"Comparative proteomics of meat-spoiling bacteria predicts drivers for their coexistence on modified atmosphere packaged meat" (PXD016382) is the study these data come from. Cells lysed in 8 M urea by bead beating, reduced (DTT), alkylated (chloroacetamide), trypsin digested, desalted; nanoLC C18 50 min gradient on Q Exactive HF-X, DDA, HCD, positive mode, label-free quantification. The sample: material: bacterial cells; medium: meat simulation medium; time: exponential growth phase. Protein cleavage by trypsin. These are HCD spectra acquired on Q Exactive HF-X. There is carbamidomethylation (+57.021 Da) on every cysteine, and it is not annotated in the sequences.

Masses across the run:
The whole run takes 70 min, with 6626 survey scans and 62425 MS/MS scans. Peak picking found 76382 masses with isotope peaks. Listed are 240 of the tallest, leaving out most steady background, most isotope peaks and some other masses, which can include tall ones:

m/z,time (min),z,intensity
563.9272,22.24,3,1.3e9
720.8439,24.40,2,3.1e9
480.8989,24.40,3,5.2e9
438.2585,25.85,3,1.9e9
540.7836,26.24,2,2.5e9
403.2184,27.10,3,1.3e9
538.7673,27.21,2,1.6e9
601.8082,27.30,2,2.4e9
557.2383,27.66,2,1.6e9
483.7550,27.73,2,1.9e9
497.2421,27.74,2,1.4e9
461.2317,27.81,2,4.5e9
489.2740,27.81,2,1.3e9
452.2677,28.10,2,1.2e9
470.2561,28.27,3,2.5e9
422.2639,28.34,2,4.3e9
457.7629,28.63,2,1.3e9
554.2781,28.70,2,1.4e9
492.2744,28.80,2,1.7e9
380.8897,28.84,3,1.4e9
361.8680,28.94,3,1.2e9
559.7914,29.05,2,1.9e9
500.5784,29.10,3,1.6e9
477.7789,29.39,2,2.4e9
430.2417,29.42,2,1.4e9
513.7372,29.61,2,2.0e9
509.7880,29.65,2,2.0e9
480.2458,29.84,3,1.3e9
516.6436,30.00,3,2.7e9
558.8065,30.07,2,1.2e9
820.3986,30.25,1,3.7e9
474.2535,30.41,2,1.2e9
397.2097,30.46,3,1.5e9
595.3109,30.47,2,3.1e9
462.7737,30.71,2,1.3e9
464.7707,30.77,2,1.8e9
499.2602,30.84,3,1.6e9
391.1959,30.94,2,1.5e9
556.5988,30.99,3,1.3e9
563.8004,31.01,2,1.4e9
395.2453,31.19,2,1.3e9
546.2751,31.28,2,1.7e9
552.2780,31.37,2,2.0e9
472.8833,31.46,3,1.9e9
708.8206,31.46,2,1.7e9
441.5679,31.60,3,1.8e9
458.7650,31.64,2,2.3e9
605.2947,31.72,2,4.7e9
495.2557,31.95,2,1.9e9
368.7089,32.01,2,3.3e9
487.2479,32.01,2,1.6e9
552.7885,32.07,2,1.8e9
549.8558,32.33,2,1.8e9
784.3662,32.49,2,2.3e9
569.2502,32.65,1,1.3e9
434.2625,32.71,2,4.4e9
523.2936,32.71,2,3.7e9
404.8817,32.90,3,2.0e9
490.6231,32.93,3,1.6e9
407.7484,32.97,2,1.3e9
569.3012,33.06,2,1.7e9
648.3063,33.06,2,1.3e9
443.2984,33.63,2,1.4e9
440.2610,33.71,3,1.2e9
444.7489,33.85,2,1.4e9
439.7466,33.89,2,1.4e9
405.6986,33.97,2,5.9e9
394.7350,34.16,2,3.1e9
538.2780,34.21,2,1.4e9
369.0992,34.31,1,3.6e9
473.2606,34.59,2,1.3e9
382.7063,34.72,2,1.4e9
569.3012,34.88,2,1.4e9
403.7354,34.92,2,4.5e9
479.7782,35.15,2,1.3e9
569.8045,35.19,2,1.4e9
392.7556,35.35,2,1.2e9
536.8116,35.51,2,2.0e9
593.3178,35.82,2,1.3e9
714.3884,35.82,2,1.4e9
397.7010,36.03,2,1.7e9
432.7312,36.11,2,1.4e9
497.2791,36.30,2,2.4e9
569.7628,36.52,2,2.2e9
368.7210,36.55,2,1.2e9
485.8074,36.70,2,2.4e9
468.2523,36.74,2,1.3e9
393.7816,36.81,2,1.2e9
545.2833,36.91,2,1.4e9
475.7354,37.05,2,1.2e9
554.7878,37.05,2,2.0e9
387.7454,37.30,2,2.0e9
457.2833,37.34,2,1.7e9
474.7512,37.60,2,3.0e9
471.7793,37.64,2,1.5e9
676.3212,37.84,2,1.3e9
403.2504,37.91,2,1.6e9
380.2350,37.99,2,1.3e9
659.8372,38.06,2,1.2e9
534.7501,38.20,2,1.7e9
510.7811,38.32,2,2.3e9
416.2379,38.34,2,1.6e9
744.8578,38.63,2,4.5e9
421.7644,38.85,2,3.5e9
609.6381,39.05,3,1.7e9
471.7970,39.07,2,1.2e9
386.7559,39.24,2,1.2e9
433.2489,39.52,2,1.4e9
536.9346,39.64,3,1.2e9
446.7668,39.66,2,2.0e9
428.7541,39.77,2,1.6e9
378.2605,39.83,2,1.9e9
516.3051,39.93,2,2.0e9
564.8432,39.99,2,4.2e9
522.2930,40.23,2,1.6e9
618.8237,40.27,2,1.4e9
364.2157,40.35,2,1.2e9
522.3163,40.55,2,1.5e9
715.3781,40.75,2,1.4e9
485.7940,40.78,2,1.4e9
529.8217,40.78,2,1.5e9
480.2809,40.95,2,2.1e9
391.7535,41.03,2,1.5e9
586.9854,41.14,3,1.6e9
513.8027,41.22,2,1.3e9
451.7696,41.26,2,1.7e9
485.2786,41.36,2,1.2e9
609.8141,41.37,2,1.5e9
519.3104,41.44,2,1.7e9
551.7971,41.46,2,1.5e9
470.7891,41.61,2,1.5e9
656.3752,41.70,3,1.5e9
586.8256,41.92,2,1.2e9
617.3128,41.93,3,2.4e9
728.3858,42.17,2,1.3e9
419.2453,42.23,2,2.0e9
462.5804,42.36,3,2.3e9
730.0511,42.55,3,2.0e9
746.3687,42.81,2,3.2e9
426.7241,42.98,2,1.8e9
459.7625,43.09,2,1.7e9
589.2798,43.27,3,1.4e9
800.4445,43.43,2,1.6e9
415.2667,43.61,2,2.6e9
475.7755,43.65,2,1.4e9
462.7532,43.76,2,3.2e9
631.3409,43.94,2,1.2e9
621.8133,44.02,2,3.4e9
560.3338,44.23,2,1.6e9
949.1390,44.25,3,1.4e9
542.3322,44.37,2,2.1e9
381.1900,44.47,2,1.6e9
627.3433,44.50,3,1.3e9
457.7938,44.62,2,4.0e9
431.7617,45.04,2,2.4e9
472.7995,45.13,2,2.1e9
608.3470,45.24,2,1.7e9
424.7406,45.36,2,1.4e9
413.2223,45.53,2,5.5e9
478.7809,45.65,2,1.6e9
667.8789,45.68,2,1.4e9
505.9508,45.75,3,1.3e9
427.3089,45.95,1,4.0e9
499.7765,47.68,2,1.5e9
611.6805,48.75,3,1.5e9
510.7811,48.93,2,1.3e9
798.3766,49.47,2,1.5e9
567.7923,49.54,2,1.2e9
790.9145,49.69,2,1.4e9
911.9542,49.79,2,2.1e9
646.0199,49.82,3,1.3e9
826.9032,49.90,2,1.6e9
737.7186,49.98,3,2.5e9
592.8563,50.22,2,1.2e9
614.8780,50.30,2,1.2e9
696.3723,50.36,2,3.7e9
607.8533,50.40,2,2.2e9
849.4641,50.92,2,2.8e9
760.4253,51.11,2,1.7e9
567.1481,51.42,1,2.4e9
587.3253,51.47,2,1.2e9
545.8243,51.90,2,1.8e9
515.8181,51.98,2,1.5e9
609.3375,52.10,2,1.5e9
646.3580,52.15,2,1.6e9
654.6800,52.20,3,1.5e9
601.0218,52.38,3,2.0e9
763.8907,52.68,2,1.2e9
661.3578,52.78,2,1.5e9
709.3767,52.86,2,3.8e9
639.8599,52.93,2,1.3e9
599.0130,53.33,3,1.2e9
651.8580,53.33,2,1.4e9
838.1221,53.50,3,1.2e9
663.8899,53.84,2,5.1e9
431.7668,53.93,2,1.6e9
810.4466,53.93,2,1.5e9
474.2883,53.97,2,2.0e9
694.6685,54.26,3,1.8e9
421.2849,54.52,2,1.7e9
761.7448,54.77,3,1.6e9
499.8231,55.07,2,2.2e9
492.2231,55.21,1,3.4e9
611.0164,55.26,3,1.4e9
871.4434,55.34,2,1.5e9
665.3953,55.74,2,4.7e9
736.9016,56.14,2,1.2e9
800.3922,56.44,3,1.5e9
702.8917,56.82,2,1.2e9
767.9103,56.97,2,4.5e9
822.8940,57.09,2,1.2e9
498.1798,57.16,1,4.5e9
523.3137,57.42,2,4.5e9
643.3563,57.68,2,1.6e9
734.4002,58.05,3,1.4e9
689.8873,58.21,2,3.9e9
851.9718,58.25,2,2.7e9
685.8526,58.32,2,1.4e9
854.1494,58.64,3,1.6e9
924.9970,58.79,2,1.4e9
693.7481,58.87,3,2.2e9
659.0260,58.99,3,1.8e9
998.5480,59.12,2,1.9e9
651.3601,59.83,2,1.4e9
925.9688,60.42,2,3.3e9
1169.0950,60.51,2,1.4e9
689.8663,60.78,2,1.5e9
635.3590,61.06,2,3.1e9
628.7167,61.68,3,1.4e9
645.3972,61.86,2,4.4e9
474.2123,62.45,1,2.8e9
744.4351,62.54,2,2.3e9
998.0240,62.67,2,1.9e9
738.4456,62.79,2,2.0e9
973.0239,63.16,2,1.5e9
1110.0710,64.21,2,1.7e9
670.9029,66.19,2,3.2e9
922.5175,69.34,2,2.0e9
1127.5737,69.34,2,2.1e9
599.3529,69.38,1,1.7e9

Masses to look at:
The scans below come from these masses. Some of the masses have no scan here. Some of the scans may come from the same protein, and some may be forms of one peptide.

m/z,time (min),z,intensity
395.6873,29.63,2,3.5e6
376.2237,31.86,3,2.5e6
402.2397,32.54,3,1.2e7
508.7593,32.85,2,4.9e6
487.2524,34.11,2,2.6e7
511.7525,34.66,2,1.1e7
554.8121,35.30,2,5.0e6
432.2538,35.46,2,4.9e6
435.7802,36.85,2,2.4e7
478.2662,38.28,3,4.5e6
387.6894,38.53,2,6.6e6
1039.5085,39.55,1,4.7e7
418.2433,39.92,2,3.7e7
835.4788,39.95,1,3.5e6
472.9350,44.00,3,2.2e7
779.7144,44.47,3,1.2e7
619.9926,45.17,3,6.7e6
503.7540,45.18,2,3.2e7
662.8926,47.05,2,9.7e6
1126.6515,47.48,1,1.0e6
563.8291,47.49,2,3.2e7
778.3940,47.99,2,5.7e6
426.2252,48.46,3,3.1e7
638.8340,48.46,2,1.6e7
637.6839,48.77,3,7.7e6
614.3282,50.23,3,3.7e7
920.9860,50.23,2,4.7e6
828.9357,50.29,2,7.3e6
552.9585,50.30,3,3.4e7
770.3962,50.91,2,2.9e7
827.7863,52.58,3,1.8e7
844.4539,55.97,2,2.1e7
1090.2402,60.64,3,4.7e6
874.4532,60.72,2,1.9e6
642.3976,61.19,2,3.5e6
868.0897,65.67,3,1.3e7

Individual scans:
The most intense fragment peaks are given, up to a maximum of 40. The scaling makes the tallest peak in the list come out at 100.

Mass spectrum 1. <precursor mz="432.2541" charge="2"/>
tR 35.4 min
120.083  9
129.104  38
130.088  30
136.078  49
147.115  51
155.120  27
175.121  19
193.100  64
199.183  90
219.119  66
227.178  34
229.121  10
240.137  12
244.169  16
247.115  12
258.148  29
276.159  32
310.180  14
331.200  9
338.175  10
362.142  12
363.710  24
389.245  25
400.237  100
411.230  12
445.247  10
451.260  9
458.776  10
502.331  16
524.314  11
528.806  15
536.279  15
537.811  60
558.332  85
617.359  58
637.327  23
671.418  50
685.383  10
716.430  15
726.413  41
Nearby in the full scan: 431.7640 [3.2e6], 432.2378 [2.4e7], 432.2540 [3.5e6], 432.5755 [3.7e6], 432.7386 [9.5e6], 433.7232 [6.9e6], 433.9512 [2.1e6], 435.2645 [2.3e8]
Rank 1: IITPEYK [fairly high, 95%]
Source protein: GNAT family N-acetyltransferase (RAK27_01375, A0AAW9JYM9)
Ion assignments:
mz,ion
199.183,a2
147.115,y1
136.078,imm Y
129.104,y1-H2O
227.178,b2
130.088,y1-NH3
637.327,y5
536.279,y4
310.180,y2
Probably mixed in: M[+15.9949]VDIIEK/2 at m/z 432.24, with b2 247.115, y2 276.159, b3 362.142, y3 389.245, y4 502.331, y5 617.359, y6 716.430

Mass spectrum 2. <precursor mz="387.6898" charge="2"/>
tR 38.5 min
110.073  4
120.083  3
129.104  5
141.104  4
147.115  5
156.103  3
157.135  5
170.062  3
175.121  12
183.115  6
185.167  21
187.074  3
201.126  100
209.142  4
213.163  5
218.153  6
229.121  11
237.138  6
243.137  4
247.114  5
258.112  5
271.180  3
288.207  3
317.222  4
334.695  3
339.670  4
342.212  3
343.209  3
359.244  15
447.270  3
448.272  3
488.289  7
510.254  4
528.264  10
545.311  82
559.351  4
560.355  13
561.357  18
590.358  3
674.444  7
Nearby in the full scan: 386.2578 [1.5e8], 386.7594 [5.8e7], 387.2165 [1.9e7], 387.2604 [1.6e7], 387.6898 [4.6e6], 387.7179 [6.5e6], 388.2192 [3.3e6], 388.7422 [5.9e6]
Rank 1: HVFSGPM [medium, 70%]
Source protein: CDP-diacylglycerol--glycerol-3-phosphate 3-phosphatidyltransferase (pgsA, A0AAW9JSP7), if the peptide is right
Ion assignments:
mz,ion
528.264,b5
237.138,b2
247.114,y2
110.073,imm H
510.254,b5-H2O
209.142,a2
120.083,imm F

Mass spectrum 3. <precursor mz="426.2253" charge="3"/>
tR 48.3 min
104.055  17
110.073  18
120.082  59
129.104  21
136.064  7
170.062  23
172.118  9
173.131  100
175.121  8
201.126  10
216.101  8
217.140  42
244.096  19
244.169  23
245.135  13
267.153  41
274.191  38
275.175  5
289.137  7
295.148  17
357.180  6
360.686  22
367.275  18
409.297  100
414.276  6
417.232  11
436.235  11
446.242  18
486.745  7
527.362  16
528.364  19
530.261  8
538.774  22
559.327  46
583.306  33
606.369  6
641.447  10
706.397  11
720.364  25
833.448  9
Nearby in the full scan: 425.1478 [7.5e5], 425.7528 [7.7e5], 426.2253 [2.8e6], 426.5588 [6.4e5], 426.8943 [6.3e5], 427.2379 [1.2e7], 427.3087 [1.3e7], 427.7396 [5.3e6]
Rank 1: SLNELHFFNR [high, 99%]
Source protein: GNAT family N-acetyltransferase (RAK27_01375, A0AAW9JYM9)
Ion assignments:
mz,ion
173.131,a2
120.082,imm F
583.306,y4
720.364,y5
360.686,y5++
538.774,y8++
110.073,imm H
436.235,y3
417.232,y6++
201.126,b2
833.448,y6
530.261,y8-NH3++
175.121,y1
357.180,internal LNE

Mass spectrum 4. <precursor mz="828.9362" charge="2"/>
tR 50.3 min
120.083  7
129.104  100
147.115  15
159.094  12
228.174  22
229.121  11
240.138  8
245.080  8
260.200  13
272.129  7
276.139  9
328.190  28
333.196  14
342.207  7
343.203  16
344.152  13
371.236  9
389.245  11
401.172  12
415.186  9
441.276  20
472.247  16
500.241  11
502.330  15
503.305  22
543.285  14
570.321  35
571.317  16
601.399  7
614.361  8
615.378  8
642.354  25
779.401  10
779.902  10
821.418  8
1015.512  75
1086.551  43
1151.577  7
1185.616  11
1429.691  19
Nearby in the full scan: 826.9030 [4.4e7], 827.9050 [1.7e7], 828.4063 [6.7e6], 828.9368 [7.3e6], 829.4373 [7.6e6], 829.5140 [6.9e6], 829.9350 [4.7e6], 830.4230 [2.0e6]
Rank 1: VKDEVAPWNDGLWK [high, 99%]
Source protein: GNAT family N-acetyltransferase (RAK27_01375, A0AAW9JYM9)
Ion assignments:
mz,ion
129.104,y1-H2O
1015.512,y8
1086.551,y9
642.354,b6
228.174,b2
503.305,y4
1429.691,y12
571.317,b5
472.247,b4
343.203,b3
147.115,y1
333.196,y2
344.152,internal DEV
159.094,imm W
1185.616,y10
229.121,internal EV
779.902,y13++ isotope
779.401,y13++
415.186,internal DEVA
245.080,internal DE
614.361,a6

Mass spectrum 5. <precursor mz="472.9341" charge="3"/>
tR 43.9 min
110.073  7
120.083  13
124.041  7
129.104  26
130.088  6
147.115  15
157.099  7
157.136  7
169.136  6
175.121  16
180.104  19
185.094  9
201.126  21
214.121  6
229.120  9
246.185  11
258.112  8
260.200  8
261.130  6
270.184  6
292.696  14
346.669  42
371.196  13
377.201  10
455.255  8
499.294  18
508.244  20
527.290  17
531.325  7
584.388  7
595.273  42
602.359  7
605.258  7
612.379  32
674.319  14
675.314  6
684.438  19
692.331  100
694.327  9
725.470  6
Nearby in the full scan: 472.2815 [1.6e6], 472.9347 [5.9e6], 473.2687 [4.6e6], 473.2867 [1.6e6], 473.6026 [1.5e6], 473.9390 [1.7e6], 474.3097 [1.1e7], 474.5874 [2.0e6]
Rank 1: IKQEIIPSMMAR [high, 99%]
Source protein: GNAT family N-acetyltransferase (RAK27_01375, A0AAW9JYM9)
Ion assignments:
mz,ion
692.331,y6
595.273,y5
346.669,y6++
612.379,b5
508.244,y4
499.294,b4
175.121,y1
674.319,y6-H2O
371.196,internal QEI
377.201,y3
185.094,internal PS
258.112,internal QE
584.388,a5
157.099,internal PS-CO
725.470,b6

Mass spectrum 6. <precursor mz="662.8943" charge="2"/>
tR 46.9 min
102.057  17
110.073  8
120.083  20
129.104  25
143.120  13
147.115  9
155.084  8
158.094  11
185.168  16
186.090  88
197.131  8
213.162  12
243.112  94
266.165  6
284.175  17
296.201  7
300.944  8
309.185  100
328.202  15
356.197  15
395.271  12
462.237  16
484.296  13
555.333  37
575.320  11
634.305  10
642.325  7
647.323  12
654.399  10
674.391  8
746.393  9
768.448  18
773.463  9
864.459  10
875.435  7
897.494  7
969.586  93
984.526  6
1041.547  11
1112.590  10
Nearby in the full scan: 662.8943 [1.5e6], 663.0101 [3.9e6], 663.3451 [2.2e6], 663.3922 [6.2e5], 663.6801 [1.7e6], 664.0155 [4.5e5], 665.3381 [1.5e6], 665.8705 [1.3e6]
Rank 1: NAGIPVVVISNNK [high, 99%]
Source protein: YqeG family HAD IIIA-type phosphatase (RAK27_15815, A0AAW9JWY3)
Ion assignments:
mz,ion
243.112,b3
969.586,y9
186.090,b2
129.104,y1-H2O
185.168,internal VI-CO
462.237,y4
328.202,a4
356.197,b4
213.162,internal VI
395.271,internal PVVV
158.094,a2
575.320,y5
147.115,y1
773.463,y7
197.131,internal PV
674.391,y6
296.201,internal PVV

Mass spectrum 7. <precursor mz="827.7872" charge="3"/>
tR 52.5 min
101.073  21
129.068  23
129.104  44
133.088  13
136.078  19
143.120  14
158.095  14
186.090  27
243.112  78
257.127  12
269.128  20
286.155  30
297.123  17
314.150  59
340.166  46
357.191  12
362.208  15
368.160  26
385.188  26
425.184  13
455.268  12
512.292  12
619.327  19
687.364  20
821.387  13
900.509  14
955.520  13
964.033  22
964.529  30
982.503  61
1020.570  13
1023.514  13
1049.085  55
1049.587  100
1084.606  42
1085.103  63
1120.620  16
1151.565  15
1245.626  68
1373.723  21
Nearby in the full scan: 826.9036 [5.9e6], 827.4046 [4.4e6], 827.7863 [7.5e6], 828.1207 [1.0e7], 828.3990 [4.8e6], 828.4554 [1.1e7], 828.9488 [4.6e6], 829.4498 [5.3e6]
Rank 1: GANAAGIQNVLVKPVVESDAWNTK [fairly high, 90%]
Source protein: YqeG family HAD IIIA-type phosphatase (RAK27_15815, A0AAW9JWY3)
Ion assignments:
mz,ion
1049.587,y19++ isotope
243.112,b3
1245.626,y11
1085.103,y20++ isotope
314.150,b4
1049.085,y19++
129.104,y1-H2O
1084.606,y20++
286.155,a4
964.529,y17++ isotope
186.090,internal AN
368.160,b5-NH3
385.188,b5
129.068,b2
964.033,y17++
101.073,a2
1373.723,y12
687.364,y12++
619.327,y5
297.123,b4-NH3
362.208,y3
158.095,internal AN-CO
955.520,y17-NH3++
1020.570,y18++
425.184,b6-NH3
821.387,y7
357.191,a5
257.127,internal ANA
455.268,internal IQNV

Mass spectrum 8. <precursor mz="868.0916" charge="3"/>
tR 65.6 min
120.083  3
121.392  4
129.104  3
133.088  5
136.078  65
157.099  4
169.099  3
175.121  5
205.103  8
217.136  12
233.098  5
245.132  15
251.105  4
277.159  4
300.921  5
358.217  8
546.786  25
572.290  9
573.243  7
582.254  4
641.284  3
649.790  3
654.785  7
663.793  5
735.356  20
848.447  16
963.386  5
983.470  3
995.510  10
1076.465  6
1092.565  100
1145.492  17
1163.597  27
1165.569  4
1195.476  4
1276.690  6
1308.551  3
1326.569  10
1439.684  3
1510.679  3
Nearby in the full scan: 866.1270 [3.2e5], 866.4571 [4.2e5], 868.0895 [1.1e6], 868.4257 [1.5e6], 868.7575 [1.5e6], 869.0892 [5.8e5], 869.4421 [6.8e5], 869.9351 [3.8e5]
Rank 1: TMNEKEDDLSYLAPFLYSFYR [high, 99%]
Source protein: GNAT family N-acetyltransferase (RAK27_01375, A0AAW9JYM9)
Ion assignments:
mz,ion
1092.565,y8
136.078,imm Y
1163.597,y9
546.786,y8++
735.356,y5
1145.492,b10-H2O
848.447,y6
245.132,internal PF
217.136,internal PF-CO
1326.569,b11
995.510,y7
572.290,y4
205.103,a2
358.217,internal PFL
654.785,b11-H2O++
573.243,b10-H2O++
1076.465,b9
1276.690,y10
175.121,y1
233.098,b2
963.386,b8
663.793,b11++
277.159,internal YL
582.254,b10++
251.105,internal SY
120.083,imm F
1510.679,b13
1308.551,b11-H2O
169.099,internal AP

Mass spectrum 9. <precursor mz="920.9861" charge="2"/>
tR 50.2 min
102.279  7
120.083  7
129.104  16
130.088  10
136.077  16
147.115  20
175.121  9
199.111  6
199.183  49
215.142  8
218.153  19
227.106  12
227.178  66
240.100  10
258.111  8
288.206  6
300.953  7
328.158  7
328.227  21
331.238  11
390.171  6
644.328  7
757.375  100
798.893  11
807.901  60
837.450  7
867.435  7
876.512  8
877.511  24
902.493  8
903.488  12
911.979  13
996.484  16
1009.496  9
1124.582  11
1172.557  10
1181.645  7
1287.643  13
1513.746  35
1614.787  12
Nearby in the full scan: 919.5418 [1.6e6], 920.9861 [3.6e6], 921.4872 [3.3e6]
Compared with scan 1, the neutral mass is about 977.46 Da heavier. Shared peaks include scan 1's b2 and y1. Shifted by that mass: scan 1's y2 to 1287.643 (y10 here), y4 to 1513.746 (y12 here), y5 to 1614.787 (y13 here).
Rank 1: IITPEYKEEMFELAK [high, 99%]
Source protein: GNAT family N-acetyltransferase (RAK27_01375, A0AAW9JYM9)
Ion assignments:
mz,ion
757.375,y12++
227.178,b2
807.901,y13++
199.183,a2
1513.746,y12
328.227,b3
147.115,y1
218.153,y2
136.077,imm Y
996.484,y8
129.104,y1-H2O
1287.643,y10
911.979,p-H2O++
1614.787,y13
227.106,internal PE
331.238,y3
1124.582,y9
798.893,y13-H2O++
130.088,y1-NH3
215.142,internal IT
120.083,imm F
867.435,y7
644.328,y10++
390.171,internal PEY
199.111,internal TP

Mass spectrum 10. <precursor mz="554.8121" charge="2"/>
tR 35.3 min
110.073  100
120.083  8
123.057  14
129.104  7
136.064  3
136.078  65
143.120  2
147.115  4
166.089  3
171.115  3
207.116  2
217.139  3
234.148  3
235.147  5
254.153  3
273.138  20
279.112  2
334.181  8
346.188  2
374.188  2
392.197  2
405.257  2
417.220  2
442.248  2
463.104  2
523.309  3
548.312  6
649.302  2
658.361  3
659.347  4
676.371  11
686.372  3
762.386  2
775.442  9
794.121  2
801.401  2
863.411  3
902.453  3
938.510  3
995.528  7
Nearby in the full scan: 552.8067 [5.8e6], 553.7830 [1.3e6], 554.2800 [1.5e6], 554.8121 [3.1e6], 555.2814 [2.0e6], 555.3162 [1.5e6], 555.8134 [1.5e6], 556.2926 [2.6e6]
Rank 1: LGYVQSNISK [high, 99%]
Source protein: LysR family transcriptional regulator (RAK27_02145, A0AAW9JPR2)
Ion assignments:
mz,ion
136.078,imm Y
676.371,y6
775.442,y7
334.181,b3
995.528,y9
129.104,y1-H2O
548.312,y5
147.115,y1
659.347,y6-NH3
171.115,b2
234.148,y2
938.510,y8
658.361,y6-H2O
143.120,a2
762.386,b7
Probably mixed in: DKQNYLTDYGYRK/3 at m/z 555.28, with y4 523.309, b5 649.302, y5 686.372, y6 801.401, y7 902.453

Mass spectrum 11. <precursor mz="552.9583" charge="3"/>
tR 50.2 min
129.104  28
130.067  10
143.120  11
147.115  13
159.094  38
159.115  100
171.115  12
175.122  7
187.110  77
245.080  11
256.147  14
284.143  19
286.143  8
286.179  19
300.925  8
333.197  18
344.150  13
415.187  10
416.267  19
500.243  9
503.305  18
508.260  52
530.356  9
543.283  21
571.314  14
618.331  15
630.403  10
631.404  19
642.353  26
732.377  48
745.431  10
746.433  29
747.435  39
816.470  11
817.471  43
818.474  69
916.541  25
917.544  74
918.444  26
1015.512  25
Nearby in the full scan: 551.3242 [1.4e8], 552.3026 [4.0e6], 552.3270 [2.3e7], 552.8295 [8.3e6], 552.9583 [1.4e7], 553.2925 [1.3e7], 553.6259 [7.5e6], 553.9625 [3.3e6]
The same neutral mass as scan 4, at another charge and at about the same time. The peaks in common include scan 4's b5, b6, y1, y2, y4 and y8.
Rank 1: VKDEVAPWNDGLWK [high, 99%]
Source protein: GNAT family N-acetyltransferase (RAK27_01375, A0AAW9JYM9)
Ion assignments:
mz,ion
508.260,y8++
732.377,y6
159.094,imm W
129.104,y1-H2O
642.353,b6
1015.512,y8
503.305,y4
333.197,y2
618.331,y5
571.314,b5
147.115,y1
344.150,internal DEV
415.187,internal DEVA
286.143,internal DGL

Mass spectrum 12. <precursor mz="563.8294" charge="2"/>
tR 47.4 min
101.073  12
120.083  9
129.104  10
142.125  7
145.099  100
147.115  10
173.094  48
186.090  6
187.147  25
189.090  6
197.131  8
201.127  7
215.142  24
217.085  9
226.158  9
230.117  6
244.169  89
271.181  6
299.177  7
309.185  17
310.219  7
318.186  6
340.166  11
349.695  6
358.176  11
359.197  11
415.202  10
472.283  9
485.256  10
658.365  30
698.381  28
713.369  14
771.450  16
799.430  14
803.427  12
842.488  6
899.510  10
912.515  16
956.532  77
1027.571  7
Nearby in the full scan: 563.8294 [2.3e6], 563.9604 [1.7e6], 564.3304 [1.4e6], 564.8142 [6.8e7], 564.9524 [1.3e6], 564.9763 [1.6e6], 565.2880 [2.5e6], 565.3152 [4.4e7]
Rank 1: LTLTPDELPK [high, 99%]
Source protein: GNAT family N-acetyltransferase (RAK27_01375, A0AAW9JYM9)
Ion assignments:
mz,ion
244.169,y2
698.381,y6
187.147,a2
215.142,b2
912.515,y8
799.430,y7
129.104,y1-H2O
147.115,y1
226.158,y2-H2O
197.131,b2-H2O
310.219,b3-H2O
349.695,y6++
Probably mixed in: TAGGAIWLDPK/2 at m/z 564.81, with b2 173.094, b3 230.117, b5 358.176, y3 359.197, y4 472.283, y5 658.365, y6 771.450, y7 842.488, y8 899.510, y9 956.532, y10 1027.571

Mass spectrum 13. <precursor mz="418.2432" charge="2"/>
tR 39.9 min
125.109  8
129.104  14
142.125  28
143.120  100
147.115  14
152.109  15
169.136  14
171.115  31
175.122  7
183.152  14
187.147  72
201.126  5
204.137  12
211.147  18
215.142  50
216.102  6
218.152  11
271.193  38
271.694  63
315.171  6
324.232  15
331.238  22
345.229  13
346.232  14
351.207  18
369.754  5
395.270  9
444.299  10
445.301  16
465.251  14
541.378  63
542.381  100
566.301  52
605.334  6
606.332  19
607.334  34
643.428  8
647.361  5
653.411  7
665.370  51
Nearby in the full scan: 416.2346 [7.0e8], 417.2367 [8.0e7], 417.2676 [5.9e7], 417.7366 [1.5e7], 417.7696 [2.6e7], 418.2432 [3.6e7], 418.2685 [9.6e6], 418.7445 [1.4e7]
Rank 1: GLVTNFGK [high, 98%]
Source protein: CDP-diacylglycerol--glycerol-3-phosphate 3-phosphatidyltransferase (pgsA, A0AAW9JSP7)
Ion assignments:
mz,ion
143.120,a2
566.301,y5
665.370,y6
171.115,b2
351.207,y3
465.251,y4
147.115,y1
129.104,y1-H2O
204.137,y2
315.171,internal VTN
647.361,y6-H2O

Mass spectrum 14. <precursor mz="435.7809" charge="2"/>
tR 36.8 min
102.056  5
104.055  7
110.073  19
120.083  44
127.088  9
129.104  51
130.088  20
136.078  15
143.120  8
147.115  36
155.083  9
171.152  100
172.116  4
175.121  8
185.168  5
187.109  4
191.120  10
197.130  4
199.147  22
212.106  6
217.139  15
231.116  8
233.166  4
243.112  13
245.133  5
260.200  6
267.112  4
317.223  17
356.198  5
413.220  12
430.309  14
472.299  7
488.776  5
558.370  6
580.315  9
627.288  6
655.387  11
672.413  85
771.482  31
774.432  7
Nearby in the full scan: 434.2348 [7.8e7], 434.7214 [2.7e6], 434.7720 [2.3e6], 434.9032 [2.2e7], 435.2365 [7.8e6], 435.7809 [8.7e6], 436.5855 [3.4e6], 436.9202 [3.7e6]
Rank 1: VVNQLGLK [high, 99%]
Source protein: YqeG family HAD IIIA-type phosphatase (RAK27_15815, A0AAW9JWY3)
Ion assignments:
mz,ion
171.152,a2
672.413,y6
129.104,y1-H2O
147.115,y1
771.482,y7
199.147,b2
130.088,y1-NH3
317.223,y3
430.309,y4
243.112,internal NQ
413.220,internal NQLG
655.387,y6-NH3
558.370,y5
260.200,y2
356.198,internal NQL

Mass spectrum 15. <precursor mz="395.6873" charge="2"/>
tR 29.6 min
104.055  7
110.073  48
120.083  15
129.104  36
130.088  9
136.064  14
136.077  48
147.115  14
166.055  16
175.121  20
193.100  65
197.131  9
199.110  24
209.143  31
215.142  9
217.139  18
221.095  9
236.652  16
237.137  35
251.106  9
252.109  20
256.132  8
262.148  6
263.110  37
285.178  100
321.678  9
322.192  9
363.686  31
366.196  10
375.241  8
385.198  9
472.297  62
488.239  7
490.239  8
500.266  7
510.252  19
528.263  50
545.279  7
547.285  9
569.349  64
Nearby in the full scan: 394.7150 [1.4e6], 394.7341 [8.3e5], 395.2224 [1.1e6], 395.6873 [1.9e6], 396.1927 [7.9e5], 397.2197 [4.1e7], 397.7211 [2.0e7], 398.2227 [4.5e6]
Rank 1: HVFSGPM[+15.9949] [high, 98%]
Source protein: CDP-diacylglycerol--glycerol-3-phosphate 3-phosphatidyltransferase (pgsA, A0AAW9JSP7)
Ion assignments:
mz,ion
528.263,b5
110.073,imm H
263.110,y2
237.137,b2
209.143,a2
510.252,b5-H2O
166.055,y1
120.083,imm F
366.196,b3-H2O
104.055,imm M

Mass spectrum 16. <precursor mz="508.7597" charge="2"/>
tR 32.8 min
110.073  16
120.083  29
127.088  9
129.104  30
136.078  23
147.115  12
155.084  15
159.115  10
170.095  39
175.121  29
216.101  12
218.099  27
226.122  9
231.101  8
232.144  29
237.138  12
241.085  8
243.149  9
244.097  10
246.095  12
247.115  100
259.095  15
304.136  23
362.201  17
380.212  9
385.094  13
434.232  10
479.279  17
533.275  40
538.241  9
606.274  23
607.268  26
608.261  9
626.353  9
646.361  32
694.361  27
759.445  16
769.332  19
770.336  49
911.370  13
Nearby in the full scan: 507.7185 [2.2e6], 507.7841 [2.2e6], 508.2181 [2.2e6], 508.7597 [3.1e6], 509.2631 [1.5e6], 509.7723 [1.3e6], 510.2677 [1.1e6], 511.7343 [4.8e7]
Rank 1: NKHVFSGPM [high, 99%]
Source protein: CDP-diacylglycerol--glycerol-3-phosphate 3-phosphatidyltransferase (pgsA, A0AAW9JSP7)
Ion assignments:
mz,ion
247.115,y2
120.083,imm F
304.136,y3
479.279,b4
362.201,b3-H2O
110.073,imm H
434.232,b8++
626.353,b5
380.212,b3
538.241,y5
243.149,b2
226.122,b2-NH3

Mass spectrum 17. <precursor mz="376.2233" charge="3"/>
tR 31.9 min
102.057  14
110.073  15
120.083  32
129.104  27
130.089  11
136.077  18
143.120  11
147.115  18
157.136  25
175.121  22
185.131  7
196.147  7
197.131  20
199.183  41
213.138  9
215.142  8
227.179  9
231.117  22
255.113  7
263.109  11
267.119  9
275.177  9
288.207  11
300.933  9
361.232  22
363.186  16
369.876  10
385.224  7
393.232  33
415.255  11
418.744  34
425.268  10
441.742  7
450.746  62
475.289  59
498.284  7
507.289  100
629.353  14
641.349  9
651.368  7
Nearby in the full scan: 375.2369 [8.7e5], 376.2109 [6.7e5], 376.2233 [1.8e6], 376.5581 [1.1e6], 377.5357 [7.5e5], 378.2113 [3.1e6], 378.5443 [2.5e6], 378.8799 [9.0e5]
Rank 1: LTLTPDELPK [medium, 80%]
Source protein: GNAT family N-acetyltransferase (RAK27_01375, A0AAW9JYM9), if the peptide is right
Ion assignments:
mz,ion
507.289,y9++
197.131,b2-H2O
147.115,y1
130.089,y1-NH3
641.349,b6
215.142,b2
498.284,y9-H2O++

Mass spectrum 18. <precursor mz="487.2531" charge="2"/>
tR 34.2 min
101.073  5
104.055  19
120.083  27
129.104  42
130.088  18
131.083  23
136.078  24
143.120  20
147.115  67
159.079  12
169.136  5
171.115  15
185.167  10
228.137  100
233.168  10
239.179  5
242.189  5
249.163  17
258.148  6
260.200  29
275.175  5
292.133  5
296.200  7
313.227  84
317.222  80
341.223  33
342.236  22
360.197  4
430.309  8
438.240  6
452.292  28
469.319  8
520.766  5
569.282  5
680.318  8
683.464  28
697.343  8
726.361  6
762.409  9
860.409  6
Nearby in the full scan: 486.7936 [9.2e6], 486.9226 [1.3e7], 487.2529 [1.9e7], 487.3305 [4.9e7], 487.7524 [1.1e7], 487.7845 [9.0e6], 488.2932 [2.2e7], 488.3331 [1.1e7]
Rank 1: LYQMYQK [high, 99%]
Source protein: GNAT family N-acetyltransferase (RAK27_01375, A0AAW9JYM9)
Ion assignments:
mz,ion
147.115,y1
129.104,y1-H2O
136.078,imm Y
104.055,imm M
130.088,y1-NH3
249.163,a2
680.318,y5-NH3
697.343,y5
860.409,y6
258.148,y2-NH3
438.240,y3
569.282,y4
275.175,y2
101.073,imm Q

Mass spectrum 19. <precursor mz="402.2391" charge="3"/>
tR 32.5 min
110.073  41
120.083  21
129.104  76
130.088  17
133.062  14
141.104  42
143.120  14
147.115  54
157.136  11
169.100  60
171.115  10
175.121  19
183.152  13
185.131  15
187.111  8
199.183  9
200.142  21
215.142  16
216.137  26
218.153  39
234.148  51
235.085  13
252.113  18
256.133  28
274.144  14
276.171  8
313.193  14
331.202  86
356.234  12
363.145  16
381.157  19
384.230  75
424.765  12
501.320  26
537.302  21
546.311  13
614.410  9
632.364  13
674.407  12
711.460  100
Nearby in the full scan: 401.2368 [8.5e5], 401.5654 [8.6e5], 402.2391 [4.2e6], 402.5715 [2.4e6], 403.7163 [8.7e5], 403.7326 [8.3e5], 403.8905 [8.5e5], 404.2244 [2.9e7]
Rank 1: IENHPIVINR [high, 99%]
Source protein: LysR family transcriptional regulator (RAK27_02145, A0AAW9JPR2)
Ion assignments:
mz,ion
711.460,y6
110.073,imm H
501.320,y4
537.302,y9-H2O++
381.157,internal ENH
175.121,y1
363.145,internal ENH-H2O
215.142,a2
546.311,y9++
424.765,y7++
356.234,y6++
614.410,y5

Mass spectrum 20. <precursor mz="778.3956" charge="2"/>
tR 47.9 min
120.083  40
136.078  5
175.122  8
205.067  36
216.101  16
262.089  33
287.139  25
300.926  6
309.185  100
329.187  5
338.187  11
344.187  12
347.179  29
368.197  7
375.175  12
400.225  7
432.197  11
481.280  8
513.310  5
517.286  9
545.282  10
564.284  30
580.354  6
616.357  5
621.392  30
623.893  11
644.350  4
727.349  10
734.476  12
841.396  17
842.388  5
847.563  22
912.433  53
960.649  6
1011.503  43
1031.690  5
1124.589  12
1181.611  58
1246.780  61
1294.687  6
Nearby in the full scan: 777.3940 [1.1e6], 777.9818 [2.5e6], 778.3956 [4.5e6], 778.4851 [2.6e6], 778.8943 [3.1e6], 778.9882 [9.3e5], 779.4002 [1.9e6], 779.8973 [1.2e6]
Rank 1: M[+15.9949]GGIGLVANYPEYR [high, 99%]
Source protein: GNAT family N-acetyltransferase (RAK27_01375, A0AAW9JYM9)
Ion assignments:
mz,ion
1181.611,y10
912.433,y7
1011.503,y8
205.067,b2
262.089,b3
564.284,y4
347.179,a4
841.396,y6
1124.589,y9
375.175,b4
338.187,y2
432.197,b5
727.349,y5
545.282,b6
517.286,a6
481.280,b6-CH4SO
175.122,y1
368.197,b5-CH4SO
1294.687,y11
580.354,b7-CH4SO
136.078,imm Y
616.357,a7
644.350,b7

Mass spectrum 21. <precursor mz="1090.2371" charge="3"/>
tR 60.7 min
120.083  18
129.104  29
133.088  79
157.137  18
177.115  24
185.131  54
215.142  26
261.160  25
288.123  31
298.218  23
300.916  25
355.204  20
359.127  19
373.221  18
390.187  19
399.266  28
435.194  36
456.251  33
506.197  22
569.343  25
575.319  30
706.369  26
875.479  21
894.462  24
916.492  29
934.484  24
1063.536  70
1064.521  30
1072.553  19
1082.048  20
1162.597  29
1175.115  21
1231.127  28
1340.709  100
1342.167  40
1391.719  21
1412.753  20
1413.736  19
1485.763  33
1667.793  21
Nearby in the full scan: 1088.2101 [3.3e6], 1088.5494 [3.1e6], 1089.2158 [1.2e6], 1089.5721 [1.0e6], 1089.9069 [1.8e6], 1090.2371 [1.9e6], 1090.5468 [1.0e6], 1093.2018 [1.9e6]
Rank 1: unidentified

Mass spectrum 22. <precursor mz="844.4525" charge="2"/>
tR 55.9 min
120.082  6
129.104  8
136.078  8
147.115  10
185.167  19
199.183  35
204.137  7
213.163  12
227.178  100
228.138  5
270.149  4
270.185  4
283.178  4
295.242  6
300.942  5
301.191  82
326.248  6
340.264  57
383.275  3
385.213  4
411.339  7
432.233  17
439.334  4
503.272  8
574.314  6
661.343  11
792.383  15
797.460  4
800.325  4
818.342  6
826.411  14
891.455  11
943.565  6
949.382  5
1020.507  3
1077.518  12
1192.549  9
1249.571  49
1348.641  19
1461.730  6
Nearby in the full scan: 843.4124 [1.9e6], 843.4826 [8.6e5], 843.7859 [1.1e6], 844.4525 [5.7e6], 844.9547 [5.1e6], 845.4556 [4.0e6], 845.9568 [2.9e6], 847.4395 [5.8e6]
Rank 1: none found

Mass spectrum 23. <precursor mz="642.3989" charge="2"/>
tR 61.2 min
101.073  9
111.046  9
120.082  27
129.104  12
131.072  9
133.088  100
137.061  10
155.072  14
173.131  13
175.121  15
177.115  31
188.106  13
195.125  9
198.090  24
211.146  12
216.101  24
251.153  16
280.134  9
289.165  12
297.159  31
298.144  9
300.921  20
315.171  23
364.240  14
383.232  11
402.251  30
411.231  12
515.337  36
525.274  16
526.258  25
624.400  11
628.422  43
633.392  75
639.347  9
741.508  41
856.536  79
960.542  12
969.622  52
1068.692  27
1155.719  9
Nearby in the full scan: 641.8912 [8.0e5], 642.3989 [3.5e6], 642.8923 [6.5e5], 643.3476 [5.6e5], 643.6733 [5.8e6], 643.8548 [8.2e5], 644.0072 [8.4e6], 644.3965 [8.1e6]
Rank 1: QSVIDLLIINR [high, 99%]
Source protein: LysR family transcriptional regulator (RAK27_02145, A0AAW9JPR2)
Ion assignments:
mz,ion
856.536,y7
633.392,p-H2O++
969.622,y8
628.422,y5
741.508,y6
515.337,y4
297.159,b3-H2O
402.251,y3
1068.692,y9
526.258,b5-NH3
198.090,b2-H2O
216.101,b2
315.171,b3
525.274,b5-H2O
175.121,y1
188.106,a2
411.231,b4-NH3
289.165,y2
298.144,b3-NH3
639.347,b6-NH3
101.073,a1
1155.719,y10

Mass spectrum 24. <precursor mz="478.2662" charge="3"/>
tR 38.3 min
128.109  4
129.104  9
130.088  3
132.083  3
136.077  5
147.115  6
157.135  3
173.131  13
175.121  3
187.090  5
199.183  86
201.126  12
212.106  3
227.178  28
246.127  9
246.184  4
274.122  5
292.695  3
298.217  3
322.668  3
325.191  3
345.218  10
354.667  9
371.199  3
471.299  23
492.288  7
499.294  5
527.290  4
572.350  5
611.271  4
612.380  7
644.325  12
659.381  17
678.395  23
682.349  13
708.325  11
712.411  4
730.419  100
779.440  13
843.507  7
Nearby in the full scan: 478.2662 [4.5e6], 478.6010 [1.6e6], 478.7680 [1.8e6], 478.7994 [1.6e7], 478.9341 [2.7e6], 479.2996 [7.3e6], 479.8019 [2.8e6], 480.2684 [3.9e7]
Compared with scan 5, the neutral mass is about 16.00 Da heavier. Recurring here: scan 5's b4, b5 and y1. Shifted by that mass, divided by the ion's charge: scan 5's y5 to 611.271, y6 to 708.325, y6++ to 354.667.
Rank 1: IKQEIIPSMM[+15.9949]AR [low, 50%]; else IKQEIIPSM[+15.9949]MAR [low, 40%]
Source protein: GNAT family N-acetyltransferase (RAK27_01375, A0AAW9JYM9)
Ion assignments, assuming the first:
mz,ion
644.325,y6-CH4SO
708.325,y6
354.667,y6++
612.380,b5
499.294,b4
611.271,y5
175.121,y1
322.668,y6-CH4SO++
Probably mixed in: LIASTPNLK/2 at m/z 478.80, with y1 147.115, b2 227.178, b3 298.217, y4 471.299, y5 572.350, y6 659.381, y7 730.419, y8 843.507

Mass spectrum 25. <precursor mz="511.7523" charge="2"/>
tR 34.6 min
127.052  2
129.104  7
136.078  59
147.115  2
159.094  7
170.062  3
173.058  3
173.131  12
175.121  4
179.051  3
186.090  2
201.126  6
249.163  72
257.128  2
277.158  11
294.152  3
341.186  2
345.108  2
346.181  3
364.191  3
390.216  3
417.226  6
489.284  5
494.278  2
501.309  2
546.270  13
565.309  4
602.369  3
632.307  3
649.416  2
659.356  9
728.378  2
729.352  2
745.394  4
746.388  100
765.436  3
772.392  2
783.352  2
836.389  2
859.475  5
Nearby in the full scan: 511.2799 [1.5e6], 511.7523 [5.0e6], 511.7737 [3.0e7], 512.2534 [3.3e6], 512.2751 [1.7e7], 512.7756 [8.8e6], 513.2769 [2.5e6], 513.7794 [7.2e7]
Rank 1: GDGDIASLM[+15.9949]K [fairly high, 90%]
Source protein: GNAT family N-acetyltransferase (RAK27_01375, A0AAW9JYM9)
Ion assignments:
mz,ion
129.104,y1-H2O
565.309,y5
294.152,y2
173.058,b2
147.115,y1
729.352,b8
501.309,y5-CH4SO
345.108,b4
Probably mixed in: YISIENQR/2 at m/z 511.77, with y1 175.121, b2 277.158, b3 364.191, y3 417.226, y4 546.270, y5 659.356, y6 746.388, y7 859.475

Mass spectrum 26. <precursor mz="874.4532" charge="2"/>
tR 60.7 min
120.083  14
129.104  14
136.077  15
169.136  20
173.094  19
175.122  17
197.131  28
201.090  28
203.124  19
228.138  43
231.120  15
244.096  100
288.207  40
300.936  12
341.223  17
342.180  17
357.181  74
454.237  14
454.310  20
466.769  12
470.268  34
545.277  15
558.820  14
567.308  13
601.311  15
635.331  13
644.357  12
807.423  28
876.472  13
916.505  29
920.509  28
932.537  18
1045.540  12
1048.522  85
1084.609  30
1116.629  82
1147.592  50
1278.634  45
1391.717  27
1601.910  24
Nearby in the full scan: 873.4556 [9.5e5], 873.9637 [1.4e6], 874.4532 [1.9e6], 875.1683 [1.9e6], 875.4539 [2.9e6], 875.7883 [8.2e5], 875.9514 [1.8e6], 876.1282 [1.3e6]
Rank 1: DQILMVGDQIMTDIR [high, 99%]
Source protein: YqeG family HAD IIIA-type phosphatase (RAK27_15815, A0AAW9JWY3)
Ion assignments:
mz,ion
244.096,b2
1048.522,y9
357.181,b3
1147.592,y10
1278.634,y11
288.207,y2
470.268,b4
1391.717,y12
203.124,internal MV-CO
175.122,y1
231.120,internal MV
601.311,b5
876.472,y7
635.331,y5
Probably mixed in: GAVLLIAEKPIDVSVPVIYVANANR/3 at m/z 874.52, with b3 228.138, b4 341.223, b5 454.310, y6 644.357, y7 807.423, y8 920.509, y10 1116.629

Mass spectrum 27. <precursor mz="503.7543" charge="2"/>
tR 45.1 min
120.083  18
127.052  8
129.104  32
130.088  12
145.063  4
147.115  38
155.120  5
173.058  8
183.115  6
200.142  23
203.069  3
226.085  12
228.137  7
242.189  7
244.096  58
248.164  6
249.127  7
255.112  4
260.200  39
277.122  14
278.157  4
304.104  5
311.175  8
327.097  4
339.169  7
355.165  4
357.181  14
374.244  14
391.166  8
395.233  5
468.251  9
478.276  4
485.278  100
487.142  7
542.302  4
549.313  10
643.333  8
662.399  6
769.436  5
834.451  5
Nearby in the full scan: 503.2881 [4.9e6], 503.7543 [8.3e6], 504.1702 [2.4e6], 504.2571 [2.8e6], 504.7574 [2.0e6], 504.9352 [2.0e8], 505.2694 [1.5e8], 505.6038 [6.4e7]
Compared with scan 25, this peptide measures about 16.00 Da lighter. Shared peaks include scan 25's b2 and y1. Shifted by that mass: scan 25's y2 to 278.157, y5 to 549.313.
Rank 1: GDGDIASLMK [high, 99%]
Source protein: GNAT family N-acetyltransferase (RAK27_01375, A0AAW9JYM9)
Ion assignments:
mz,ion
147.115,y1
129.104,y1-H2O
130.088,y1-NH3
549.313,y5
173.058,b2
662.399,y6
834.451,y8
478.276,y4
278.157,y2
145.063,a2
327.097,b4-H2O

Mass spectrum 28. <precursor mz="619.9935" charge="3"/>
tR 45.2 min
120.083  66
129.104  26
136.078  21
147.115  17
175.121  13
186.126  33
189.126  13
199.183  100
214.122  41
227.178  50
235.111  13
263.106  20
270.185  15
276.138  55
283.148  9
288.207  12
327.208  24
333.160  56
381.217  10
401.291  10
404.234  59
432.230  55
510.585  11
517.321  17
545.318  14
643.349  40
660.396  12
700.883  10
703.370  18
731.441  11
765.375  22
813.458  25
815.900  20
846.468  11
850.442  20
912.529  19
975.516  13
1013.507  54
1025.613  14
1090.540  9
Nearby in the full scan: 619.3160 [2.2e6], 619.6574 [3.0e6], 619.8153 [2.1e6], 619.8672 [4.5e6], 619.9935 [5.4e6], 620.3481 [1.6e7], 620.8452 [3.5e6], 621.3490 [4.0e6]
Rank 1: unidentified

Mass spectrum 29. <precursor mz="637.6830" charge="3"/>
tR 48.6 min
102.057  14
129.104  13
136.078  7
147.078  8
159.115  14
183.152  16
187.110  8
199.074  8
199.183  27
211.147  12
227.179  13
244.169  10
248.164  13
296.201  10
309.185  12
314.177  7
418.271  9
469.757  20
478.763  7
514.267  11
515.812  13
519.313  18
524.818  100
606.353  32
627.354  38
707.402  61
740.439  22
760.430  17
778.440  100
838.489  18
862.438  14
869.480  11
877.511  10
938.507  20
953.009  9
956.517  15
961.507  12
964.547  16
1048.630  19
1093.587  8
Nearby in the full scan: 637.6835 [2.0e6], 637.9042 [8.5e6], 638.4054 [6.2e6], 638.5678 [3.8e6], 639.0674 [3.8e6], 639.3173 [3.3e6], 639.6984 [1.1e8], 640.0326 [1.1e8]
Rank 1: no peptide assigned

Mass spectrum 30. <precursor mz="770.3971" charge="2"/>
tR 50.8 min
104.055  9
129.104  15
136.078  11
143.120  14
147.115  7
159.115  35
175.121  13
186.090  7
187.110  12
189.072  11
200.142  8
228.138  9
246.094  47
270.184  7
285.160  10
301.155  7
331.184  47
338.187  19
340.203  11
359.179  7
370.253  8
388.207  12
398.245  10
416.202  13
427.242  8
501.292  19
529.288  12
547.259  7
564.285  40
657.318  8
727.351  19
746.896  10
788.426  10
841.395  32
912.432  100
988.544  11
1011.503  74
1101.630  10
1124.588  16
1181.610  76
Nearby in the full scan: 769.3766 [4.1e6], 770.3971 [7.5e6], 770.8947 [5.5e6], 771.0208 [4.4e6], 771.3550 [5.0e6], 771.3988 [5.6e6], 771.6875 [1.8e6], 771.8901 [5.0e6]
Against scan 20, this peptide measures about 16.00 Da lighter. Recurring here: that scan's y2, y4, y5, y6, y7, y8, y9 and y10. Shifted by that mass: scan 20's b2 to 189.072, b3 to 246.094, b4 to 359.179, b5 to 416.202, b6 to 529.288.
Rank 1: MGGIGLVANYPEYR [high, 99%]
Source protein: GNAT family N-acetyltransferase (RAK27_01375, A0AAW9JYM9)
Ion assignments:
mz,ion
912.432,y7
1181.610,y10
1011.503,y8
331.184,a4
246.094,b3
564.285,y4
841.395,y6
338.187,y2
501.292,a6
727.351,y5
1124.588,y9
416.202,b5
175.121,y1
529.288,b6
388.207,a5
189.072,b2
136.078,imm Y
285.160,internal VAN
398.245,internal LVAN
228.138,internal GGI
104.055,imm M
270.184,internal GLV
359.179,b4
186.090,internal AN
547.259,y4-NH3

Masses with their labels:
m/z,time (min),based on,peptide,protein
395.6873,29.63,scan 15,HVFSGPM[+15.9949],pgsA
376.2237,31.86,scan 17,LTLTPDELPK (uncertain),"GNAT family N-acetyltransferase (A0AAW9JYM9), if the peptide is right"
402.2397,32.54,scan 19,IENHPIVINR,LysR family transcriptional regulator (A0AAW9JPR2)
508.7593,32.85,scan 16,NKHVFSGPM,pgsA
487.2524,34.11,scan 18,LYQMYQK,GNAT family N-acetyltransferase (A0AAW9JYM9)
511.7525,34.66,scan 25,GDGDIASLM[+15.9949]K,GNAT family N-acetyltransferase (A0AAW9JYM9)
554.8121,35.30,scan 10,LGYVQSNISK,LysR family transcriptional regulator (A0AAW9JPR2)
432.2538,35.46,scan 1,IITPEYK,GNAT family N-acetyltransferase (A0AAW9JYM9)
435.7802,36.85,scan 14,VVNQLGLK,YqeG family HAD IIIA-type phosphatase (A0AAW9JWY3)
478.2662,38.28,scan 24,IKQEIIPSMM[+15.9949]AR (site uncertain),GNAT family N-acetyltransferase (A0AAW9JYM9)
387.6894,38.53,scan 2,HVFSGPM (uncertain),"pgsA, if the peptide is right"
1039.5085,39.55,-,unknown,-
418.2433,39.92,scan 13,GLVTNFGK,pgsA
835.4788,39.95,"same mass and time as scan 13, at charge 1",GLVTNFGK,pgsA
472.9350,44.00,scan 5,IKQEIIPSMMAR,GNAT family N-acetyltransferase (A0AAW9JYM9)
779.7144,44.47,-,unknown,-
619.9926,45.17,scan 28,unknown,-
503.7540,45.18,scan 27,GDGDIASLMK,GNAT family N-acetyltransferase (A0AAW9JYM9)
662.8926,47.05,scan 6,NAGIPVVVISNNK,YqeG family HAD IIIA-type phosphatase (A0AAW9JWY3)
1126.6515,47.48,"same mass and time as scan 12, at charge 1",LTLTPDELPK,GNAT family N-acetyltransferase (A0AAW9JYM9)
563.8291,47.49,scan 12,LTLTPDELPK,GNAT family N-acetyltransferase (A0AAW9JYM9)
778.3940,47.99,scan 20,M[+15.9949]GGIGLVANYPEYR,GNAT family N-acetyltransferase (A0AAW9JYM9)
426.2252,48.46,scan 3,SLNELHFFNR,GNAT family N-acetyltransferase (A0AAW9JYM9)
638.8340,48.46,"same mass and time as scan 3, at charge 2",SLNELHFFNR,GNAT family N-acetyltransferase (A0AAW9JYM9)
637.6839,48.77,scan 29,unknown,-
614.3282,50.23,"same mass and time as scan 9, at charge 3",IITPEYKEEMFELAK,GNAT family N-acetyltransferase (A0AAW9JYM9)
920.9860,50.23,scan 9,IITPEYKEEMFELAK,GNAT family N-acetyltransferase (A0AAW9JYM9)
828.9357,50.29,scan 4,VKDEVAPWNDGLWK,GNAT family N-acetyltransferase (A0AAW9JYM9)
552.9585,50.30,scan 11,VKDEVAPWNDGLWK,GNAT family N-acetyltransferase (A0AAW9JYM9)
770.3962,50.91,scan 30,MGGIGLVANYPEYR,GNAT family N-acetyltransferase (A0AAW9JYM9)
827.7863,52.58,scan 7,GANAAGIQNVLVKPVVESDAWNTK,YqeG family HAD IIIA-type phosphatase (A0AAW9JWY3)
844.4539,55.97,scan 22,unknown,-
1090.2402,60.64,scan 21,unknown,-
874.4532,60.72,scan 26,DQILMVGDQIMTDIR,YqeG family HAD IIIA-type phosphatase (A0AAW9JWY3)
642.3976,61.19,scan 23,QSVIDLLIINR,LysR family transcriptional regulator (A0AAW9JPR2)
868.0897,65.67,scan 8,TMNEKEDDLSYLAPFLYSFYR,GNAT family N-acetyltransferase (A0AAW9JYM9)

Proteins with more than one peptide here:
- Scans 1, 3, 4, 5, 8, 9, 11, 12, 18, 20, 24, 25, 27 and 30: 10 peptides of GNAT family N-acetyltransferase (RAK27_01375, A0AAW9JYM9). These scans cover residues 6-20, 74-97, 102-122, 135-144, 167-173, 272-283, 308-321 and 363-372 of its 398 residues. Scan 17 may belong here too.
- Scans 6, 7, 14 and 26: 4 peptides of YqeG family HAD IIIA-type phosphatase (RAK27_15815, A0AAW9JWY3). These scans cover residues 59-71, 78-85 and 110-148 of its 178 residues.
- Scans 10, 19 and 23: 3 peptides of LysR family transcriptional regulator (RAK27_02145, A0AAW9JPR2). These scans cover residues 25-34, 127-137 and 166-175 of its 267 residues.
- Scans 13, 15 and 16: 3 peptides of CDP-diacylglycerol--glycerol-3-phosphate 3-phosphatidyltransferase (pgsA, A0AAW9JSP7). These scans cover residues 67-74 and 184-192 of its 192 residues. Scan 2 may belong here too.